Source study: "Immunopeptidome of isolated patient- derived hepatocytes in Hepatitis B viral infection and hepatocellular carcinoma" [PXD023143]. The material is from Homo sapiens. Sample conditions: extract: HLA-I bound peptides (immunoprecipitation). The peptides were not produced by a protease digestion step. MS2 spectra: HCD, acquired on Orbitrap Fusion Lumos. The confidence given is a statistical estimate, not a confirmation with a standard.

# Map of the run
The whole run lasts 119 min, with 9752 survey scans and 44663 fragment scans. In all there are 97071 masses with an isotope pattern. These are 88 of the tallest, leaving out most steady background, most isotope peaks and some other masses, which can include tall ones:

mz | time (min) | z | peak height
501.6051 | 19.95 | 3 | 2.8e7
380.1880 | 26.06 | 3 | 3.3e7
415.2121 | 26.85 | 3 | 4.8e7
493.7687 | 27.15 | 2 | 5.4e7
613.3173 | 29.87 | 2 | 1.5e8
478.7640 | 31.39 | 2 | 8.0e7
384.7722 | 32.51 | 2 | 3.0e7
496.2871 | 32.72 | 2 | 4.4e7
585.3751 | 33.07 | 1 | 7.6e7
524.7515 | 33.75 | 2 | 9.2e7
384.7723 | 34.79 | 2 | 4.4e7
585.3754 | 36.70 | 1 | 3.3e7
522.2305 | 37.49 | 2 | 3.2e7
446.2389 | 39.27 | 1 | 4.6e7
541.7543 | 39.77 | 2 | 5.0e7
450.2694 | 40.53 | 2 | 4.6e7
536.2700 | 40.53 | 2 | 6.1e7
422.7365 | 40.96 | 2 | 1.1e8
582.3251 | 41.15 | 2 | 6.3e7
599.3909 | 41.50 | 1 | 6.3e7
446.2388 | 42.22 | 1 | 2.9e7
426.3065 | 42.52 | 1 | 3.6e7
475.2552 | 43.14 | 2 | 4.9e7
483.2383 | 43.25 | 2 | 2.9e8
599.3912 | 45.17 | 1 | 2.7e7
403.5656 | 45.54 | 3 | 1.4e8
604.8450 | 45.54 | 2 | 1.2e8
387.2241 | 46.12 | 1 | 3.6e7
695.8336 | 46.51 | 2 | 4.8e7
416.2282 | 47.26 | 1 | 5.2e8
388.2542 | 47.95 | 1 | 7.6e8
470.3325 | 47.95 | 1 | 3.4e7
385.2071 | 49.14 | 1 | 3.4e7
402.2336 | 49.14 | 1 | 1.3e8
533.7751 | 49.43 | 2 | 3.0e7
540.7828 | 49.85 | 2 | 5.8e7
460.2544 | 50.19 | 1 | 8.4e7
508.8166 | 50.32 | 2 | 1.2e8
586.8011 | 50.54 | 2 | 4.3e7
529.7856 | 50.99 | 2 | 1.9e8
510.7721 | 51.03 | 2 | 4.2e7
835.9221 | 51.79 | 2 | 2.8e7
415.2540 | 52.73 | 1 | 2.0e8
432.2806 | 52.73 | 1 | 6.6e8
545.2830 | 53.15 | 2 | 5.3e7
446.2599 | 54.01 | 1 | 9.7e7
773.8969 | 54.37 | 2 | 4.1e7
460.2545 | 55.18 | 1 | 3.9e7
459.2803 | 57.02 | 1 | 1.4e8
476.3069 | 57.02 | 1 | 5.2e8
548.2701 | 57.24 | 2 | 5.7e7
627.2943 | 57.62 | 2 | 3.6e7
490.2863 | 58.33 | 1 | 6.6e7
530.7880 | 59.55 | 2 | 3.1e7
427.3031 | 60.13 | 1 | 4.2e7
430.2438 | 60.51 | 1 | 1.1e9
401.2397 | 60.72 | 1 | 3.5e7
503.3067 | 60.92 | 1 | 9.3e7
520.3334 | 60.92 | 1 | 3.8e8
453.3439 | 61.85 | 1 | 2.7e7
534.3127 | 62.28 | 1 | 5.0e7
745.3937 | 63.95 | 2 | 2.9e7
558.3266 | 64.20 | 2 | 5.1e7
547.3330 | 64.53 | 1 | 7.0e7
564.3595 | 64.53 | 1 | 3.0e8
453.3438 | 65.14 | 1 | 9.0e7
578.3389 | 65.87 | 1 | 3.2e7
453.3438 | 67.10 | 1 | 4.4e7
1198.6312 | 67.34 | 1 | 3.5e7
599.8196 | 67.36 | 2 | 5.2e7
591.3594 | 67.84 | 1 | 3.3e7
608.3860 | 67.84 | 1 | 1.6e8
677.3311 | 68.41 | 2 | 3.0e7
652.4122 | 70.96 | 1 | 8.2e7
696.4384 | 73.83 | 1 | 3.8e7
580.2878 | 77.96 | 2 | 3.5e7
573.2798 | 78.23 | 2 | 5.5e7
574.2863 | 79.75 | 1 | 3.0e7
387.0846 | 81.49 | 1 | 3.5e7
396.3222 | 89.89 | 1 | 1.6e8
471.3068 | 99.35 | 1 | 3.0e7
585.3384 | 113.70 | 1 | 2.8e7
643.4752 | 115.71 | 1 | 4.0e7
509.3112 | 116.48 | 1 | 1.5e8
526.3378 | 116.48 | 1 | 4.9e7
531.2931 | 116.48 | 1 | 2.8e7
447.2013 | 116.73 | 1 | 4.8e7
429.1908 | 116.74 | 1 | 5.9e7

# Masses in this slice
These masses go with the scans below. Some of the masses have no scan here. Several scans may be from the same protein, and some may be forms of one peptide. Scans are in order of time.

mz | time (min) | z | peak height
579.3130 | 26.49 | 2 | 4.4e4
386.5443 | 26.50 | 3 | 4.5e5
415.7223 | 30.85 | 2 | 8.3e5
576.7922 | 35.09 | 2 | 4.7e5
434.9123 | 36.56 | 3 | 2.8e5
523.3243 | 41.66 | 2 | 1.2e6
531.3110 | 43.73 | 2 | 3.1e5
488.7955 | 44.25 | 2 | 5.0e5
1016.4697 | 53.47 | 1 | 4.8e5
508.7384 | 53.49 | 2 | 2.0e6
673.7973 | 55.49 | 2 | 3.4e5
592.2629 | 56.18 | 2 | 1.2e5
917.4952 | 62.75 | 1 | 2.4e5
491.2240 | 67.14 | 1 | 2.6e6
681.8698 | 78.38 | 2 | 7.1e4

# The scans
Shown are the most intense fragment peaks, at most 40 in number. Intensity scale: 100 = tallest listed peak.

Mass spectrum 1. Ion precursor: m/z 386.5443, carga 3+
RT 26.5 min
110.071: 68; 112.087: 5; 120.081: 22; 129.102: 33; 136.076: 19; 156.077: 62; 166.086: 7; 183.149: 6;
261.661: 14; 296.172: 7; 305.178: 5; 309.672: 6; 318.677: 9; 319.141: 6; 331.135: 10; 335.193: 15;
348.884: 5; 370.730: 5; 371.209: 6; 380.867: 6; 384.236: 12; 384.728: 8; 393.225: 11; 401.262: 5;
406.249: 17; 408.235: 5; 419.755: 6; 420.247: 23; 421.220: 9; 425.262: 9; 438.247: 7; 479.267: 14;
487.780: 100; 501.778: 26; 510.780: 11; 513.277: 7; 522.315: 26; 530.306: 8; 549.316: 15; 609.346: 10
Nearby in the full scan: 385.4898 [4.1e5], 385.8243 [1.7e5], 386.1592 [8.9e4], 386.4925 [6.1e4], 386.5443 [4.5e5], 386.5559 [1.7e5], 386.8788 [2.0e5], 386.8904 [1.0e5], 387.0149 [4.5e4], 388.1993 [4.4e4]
Candidate: RLNERVAYH (near certain)
Source protein: SH3 domain and tetratricopeptide repeat-containing protein 1 (SH3TC1, Q8TE82)
Identified fragments:
immonium H	110.07
y1	156.08
b8 2+	501.78
b7 2+	420.25
immonium Y	136.08
b5 2+	335.19
b3	384.24
b6 2+	384.73
b4	513.28
y2	319.14
p-NH3 3+	380.87
immonium R-NH3	112.09
Apparently also in the isolation window: RTYKSPLRH [z=3] - b3 421.22, y3 425.26, y4 522.32, b4 549.32, y5 609.35

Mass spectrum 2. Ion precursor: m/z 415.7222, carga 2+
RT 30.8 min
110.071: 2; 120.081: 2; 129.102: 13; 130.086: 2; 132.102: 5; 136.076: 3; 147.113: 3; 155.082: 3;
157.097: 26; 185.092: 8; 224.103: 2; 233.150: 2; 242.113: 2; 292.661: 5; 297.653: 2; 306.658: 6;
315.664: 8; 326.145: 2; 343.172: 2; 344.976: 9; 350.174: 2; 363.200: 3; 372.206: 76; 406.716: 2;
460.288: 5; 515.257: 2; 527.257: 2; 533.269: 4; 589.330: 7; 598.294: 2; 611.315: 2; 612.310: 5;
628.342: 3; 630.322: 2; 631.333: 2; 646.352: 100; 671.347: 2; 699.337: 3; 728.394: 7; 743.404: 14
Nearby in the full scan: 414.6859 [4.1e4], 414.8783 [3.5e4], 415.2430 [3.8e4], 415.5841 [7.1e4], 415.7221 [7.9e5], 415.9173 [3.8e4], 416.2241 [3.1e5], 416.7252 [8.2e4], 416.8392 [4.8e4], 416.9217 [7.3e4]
Candidate: SPGERATL (near certain)
Source protein: Immunoglobulin kappa variable 3D-7 (IGKV3D-7, A0A0C4DH55) (or a close relative)
Identified fragments:
y6	646.35
y7 2+	372.21
a2	157.10
y7	743.40
b2	185.09
y5	589.33
y1	132.10
y4	460.29
internal PGERAT	612.31
y6-H2O	628.34
internal PG	155.08
b7	699.34
y7-H2O 2+	363.20
y2	233.15
b6	598.29
b3-H2O	224.10
a7	671.35
b7 2+	350.17
p-H2O 2+	406.72
b3	242.11
b5	527.26
internal GER	343.17

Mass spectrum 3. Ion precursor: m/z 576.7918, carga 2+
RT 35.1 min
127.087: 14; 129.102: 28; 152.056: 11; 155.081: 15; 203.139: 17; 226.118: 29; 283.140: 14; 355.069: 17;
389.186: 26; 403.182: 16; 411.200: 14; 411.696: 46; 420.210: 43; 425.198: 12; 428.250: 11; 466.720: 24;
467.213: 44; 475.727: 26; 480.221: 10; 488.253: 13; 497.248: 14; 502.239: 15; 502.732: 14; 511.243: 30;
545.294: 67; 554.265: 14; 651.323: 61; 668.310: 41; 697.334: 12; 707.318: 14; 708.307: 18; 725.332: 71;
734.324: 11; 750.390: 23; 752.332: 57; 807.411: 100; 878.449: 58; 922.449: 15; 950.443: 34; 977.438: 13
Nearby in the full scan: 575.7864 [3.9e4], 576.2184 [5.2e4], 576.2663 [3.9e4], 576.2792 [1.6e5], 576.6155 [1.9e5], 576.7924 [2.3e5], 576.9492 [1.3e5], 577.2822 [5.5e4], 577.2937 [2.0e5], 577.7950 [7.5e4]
Candidate: GPRDAGNGPQAL (near certain)
Source protein: SH3 domain and tetratricopeptide repeat-containing protein 1 (SH3TC1, Q8TE82)
Identified fragments:
b8	725.33
b9 2+	411.70
b10-NH3 2+	467.21
b7	668.31
b10	950.44
b11 2+	511.24
internal PQ	226.12
b10 2+	475.73
b10-H2O 2+	466.72
b8-NH3	708.31
y2	203.14
b9-NH3 2+	403.18
a10	922.45
b2	155.08
b11-H2O 2+	502.24
b6	554.27
b5	497.25
a2	127.09
b11-NH3 2+	502.73
internal GPQ	283.14
b8-H2O	707.32
a8	697.33
y4	428.25
b5-NH3	480.22

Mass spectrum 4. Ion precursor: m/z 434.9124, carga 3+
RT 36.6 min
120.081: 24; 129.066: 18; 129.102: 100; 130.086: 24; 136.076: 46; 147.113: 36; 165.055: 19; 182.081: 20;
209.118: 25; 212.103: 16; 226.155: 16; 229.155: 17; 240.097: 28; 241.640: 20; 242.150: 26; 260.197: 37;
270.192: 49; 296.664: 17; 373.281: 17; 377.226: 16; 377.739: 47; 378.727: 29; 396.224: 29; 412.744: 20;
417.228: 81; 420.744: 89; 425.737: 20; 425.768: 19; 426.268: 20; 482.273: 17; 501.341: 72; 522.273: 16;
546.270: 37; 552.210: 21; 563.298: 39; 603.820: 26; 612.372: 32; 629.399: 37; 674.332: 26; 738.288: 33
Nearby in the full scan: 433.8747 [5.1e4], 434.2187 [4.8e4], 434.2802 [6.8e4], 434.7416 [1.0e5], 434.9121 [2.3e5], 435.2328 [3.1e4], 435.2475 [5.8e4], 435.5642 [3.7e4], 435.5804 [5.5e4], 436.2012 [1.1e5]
Candidate: RLM[+15.9949]EQQGALLK (near certain)
Source protein: Outer dense fiber protein 2 (ODF2, Q5BJF6)
Identified fragments:
y1-H2O	129.10
b3	417.23
y5	501.34
b2	270.19
b4	546.27
y2	260.20
y6	629.40
y1	147.11
y6-NH3	612.37
b5	674.33
internal GAL	242.15
b3 2+	209.12
y1-NH3	130.09
b4-CH4SO	482.27
y3	373.28
b9 2+	522.27

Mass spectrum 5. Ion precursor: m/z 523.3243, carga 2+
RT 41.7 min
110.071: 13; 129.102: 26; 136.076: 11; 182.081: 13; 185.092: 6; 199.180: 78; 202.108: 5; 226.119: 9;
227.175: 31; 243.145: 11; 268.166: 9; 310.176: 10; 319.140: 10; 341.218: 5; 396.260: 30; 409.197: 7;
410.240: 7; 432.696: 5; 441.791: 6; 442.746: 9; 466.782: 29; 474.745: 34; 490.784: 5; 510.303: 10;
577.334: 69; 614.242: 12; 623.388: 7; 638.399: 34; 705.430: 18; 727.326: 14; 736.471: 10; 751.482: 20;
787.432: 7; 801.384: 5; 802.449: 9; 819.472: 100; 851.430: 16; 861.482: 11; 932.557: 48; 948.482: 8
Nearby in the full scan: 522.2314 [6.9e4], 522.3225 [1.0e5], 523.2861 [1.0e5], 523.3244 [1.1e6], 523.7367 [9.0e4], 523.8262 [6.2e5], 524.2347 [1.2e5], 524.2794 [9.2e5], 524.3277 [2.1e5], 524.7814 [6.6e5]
Candidate: ILNKPGLKY (very likely); LLNKPGLKY (long shot)
The I/L forms fit the peaks equally well.
Source protein: Aldo-keto reductase family 1 member C3 (AKR1C3, P42330) (or a close relative)
Identified fragments for the leading candidate:
y7	819.47
a2	199.18
y5	577.33
y8	932.56
b2	227.18
internal KPGL	396.26
y8 2+	466.78
y6	705.43
y1	182.08
internal NK	243.15
immonium Y	136.08
b7	736.47
y2	310.18
y7-NH3	802.45
internal PGL	268.17
y7 2+	410.24
b6	623.39
b3	341.22

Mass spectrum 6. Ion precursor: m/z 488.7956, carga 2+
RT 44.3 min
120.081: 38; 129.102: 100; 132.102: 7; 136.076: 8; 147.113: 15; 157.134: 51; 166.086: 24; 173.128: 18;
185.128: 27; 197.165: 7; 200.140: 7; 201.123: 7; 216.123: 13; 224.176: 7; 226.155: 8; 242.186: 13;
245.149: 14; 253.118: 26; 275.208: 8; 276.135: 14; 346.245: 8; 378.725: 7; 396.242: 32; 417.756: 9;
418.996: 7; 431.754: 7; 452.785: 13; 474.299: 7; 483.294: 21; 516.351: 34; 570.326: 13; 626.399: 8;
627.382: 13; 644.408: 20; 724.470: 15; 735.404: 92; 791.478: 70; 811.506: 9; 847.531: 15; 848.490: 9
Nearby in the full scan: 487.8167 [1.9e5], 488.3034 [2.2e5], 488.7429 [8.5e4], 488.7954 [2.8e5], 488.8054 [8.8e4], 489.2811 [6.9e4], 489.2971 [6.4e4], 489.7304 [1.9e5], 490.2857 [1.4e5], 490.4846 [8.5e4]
Candidate: KLPKGTVSF (likely); KLPGSSKIF (long shot)
Different peptides fit this precursor.
Source protein: Cold shock domain-containing protein E1 (CSDE1, O75534), if the peptide is right
Identified fragments for the leading candidate:
y7	735.40
immonium F	120.08
y2	253.12
y1	166.09
internal PKGTV	483.29
b7	724.47
internal PKGTVS	570.33
b2	242.19
b8	811.51
y8	848.49
b2-H2O	224.18

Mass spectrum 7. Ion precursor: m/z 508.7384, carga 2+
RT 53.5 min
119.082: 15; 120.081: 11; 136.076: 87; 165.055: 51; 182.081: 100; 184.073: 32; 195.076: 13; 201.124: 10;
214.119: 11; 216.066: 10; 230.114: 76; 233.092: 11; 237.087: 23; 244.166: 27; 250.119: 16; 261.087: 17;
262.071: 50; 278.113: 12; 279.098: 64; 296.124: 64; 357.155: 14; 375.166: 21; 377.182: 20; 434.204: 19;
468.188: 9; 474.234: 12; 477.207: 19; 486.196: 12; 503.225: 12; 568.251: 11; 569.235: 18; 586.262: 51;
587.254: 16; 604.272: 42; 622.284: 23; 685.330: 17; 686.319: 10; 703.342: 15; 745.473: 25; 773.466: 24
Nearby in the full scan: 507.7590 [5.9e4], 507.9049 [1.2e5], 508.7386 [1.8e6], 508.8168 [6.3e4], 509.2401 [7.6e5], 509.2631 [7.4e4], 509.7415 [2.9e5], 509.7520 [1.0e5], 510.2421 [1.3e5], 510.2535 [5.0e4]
Candidate: TQFGSTVNY (near certain)
Source protein: Complement receptor type 1 (CR1, P17927)
Identified fragments:
y1	182.08
immonium Y	136.08
b2	230.11
y2-NH3	279.10
y2	296.12
b6-H2O	604.27
b6	622.28
b3	377.18
b4	434.20
b7-H2O	703.34
b5-H2O	503.23
y2-H2O	278.11
immonium F	120.08
internal VN	214.12
internal TV	201.12

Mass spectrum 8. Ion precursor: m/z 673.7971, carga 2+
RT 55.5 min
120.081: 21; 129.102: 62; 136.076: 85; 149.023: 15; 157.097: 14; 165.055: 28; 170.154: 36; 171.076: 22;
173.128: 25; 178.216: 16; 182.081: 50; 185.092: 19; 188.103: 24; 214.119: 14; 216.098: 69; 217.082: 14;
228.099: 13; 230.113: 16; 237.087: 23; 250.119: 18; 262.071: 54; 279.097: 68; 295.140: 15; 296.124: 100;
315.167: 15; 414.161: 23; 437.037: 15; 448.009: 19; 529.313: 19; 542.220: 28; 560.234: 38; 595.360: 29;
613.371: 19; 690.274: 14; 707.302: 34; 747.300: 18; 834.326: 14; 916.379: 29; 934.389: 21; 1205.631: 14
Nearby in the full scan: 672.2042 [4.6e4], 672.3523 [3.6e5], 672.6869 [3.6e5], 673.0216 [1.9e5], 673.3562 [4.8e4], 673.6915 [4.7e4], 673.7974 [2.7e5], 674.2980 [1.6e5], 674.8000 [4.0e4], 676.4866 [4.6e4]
Compared with scan 7, the neutral mass is about 330.12 Da heavier. Recurring here: scan 7's y1 and y2. Shifted by that mass: scan 7's b2 to 560.23 (b5 here), b3 to 707.30 (b6 here).
Candidate: NTDTQFGSTVNY (very likely)
Source protein: Complement receptor type 1 (CR1, P17927)
Identified fragments:
y2	296.12
immonium Y	136.08
b2	216.10
y2-NH3	279.10
y1	182.08
b5	560.23
b6	707.30
b5-H2O	542.22
a2	188.10
b4-H2O	414.16
b9-H2O	934.39
immonium F	120.08
b7-NH3	747.30
internal TQ	230.11
internal TVN	315.17
internal VN	214.12
internal TD	217.08
b6-NH3	690.27
b8-NH3	834.33

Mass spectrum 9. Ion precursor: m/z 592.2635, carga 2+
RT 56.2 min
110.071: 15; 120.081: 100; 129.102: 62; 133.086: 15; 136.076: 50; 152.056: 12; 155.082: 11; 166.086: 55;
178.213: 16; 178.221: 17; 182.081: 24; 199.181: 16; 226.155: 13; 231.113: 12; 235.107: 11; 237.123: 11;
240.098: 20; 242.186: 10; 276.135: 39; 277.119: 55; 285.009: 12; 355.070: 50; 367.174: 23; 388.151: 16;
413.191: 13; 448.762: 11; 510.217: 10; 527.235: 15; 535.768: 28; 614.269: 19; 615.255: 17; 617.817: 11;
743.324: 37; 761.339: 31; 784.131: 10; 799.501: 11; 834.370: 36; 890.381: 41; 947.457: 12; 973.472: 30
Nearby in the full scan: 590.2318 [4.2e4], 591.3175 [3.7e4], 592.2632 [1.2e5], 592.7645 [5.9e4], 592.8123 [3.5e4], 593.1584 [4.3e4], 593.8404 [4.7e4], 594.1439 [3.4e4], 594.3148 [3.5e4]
Candidate: FQHNSFEQF (near certain)
Source protein: Unconventional myosin-Ic (MYO1C, O00159)
Identified fragments:
immonium F	120.08
y1	166.09
y2-NH3	277.12
b7	890.38
b2	276.14
b6-H2O	743.32
b6	761.34
b5	614.27
immonium H	110.07
b4	527.24
b3	413.19
internal SF	235.11

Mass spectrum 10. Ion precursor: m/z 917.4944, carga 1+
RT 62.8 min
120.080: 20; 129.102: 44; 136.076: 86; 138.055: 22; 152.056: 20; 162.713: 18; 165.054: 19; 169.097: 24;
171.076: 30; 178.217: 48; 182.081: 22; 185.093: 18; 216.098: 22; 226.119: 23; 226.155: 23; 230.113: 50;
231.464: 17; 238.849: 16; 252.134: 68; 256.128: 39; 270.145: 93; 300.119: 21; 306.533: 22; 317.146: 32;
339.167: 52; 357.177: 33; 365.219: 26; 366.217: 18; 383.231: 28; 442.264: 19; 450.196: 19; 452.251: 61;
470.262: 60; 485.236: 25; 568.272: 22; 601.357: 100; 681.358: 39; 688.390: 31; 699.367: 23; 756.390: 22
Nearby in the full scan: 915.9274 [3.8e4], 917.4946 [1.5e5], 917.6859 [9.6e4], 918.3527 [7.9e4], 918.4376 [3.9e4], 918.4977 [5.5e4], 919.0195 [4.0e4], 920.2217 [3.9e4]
Candidate: TQSPATLSL (near certain)
Source protein: Immunoglobulin kappa variable 3D-7 (IGKV3D-7, A0A0C4DH55) (or a close relative)
Identified fragments:
y6	601.36
internal PAT	270.15
internal PAT-H2O	252.13
internal PATLS	470.26
b2	230.11
b7-H2O	681.36
internal SPA	256.13
internal SPAT	357.18
b3	317.15
y7	688.39
internal PATL	383.23
b5	485.24
b7	699.37
b6-H2O	568.27

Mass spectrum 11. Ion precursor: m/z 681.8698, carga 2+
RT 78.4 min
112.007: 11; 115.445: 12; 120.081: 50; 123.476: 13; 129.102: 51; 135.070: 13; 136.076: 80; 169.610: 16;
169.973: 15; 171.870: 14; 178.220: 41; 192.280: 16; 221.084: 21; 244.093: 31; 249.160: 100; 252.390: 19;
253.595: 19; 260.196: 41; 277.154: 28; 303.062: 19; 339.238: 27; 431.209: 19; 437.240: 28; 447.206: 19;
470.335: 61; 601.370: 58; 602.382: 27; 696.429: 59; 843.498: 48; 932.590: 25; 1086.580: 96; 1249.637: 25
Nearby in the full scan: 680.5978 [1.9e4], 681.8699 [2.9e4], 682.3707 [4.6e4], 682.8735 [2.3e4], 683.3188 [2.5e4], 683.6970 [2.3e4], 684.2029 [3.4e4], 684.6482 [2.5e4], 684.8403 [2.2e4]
Candidate: LYNEFPEPIKL (near certain)
Source protein: Ras-related protein Rab-7a (RAB7A, P51149)
Identified fragments:
a2	249.16
y9	1086.58
immonium Y	136.08
y4	470.34
y6	696.43
immonium F	120.08
y7	843.50
y2	260.20
internal NE	244.09
b2	277.15
internal PEPI	437.24
internal PIK	339.24
y10	1249.64

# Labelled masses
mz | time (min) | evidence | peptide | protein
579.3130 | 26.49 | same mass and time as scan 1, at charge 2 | RLNERVAYH | SH3TC1
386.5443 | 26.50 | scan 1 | RLNERVAYH | SH3TC1
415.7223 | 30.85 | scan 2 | SPGERATL | IGKV3D-7 (or a close relative)
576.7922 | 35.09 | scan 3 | GPRDAGNGPQAL | SH3TC1
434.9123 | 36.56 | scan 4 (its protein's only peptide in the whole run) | RLM[+15.9949]EQQGALLK | ODF2 (rests on one peptide)
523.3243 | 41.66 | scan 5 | ILNKPGLKY | AKR1C3 (or a close relative)
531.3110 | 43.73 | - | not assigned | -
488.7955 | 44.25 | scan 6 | KLPKGTVSF (uncertain) | CSDE1, if the peptide is right
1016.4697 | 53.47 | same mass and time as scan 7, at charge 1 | TQFGSTVNY | CR1
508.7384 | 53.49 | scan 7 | TQFGSTVNY | CR1
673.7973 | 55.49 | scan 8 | NTDTQFGSTVNY | CR1
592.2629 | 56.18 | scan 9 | FQHNSFEQF | MYO1C
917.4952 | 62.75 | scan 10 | TQSPATLSL | IGKV3D-7 (or a close relative)
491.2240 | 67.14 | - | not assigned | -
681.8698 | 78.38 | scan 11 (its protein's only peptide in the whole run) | LYNEFPEPIKL | RAB7A (rests on one peptide)

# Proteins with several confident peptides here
- Scans 1 and 3: 2 peptides of SH3 domain and tetratricopeptide repeat-containing protein 1 (SH3TC1, Q8TE82). These scans cover residues 226-237 and 1188-1196 of its 1336 residues.
- Scans 2 and 10: 2 peptides of Immunoglobulin kappa variable 3D-7 (IGKV3D-7, A0A0C4DH55). These scans cover residues 28-44 of its 119 residues. Each could also come from a close relative.
- Scans 7 and 8: 2 peptides of Complement receptor type 1 (CR1, P17927). These scans cover residues 1471-1482 of its 2039 residues.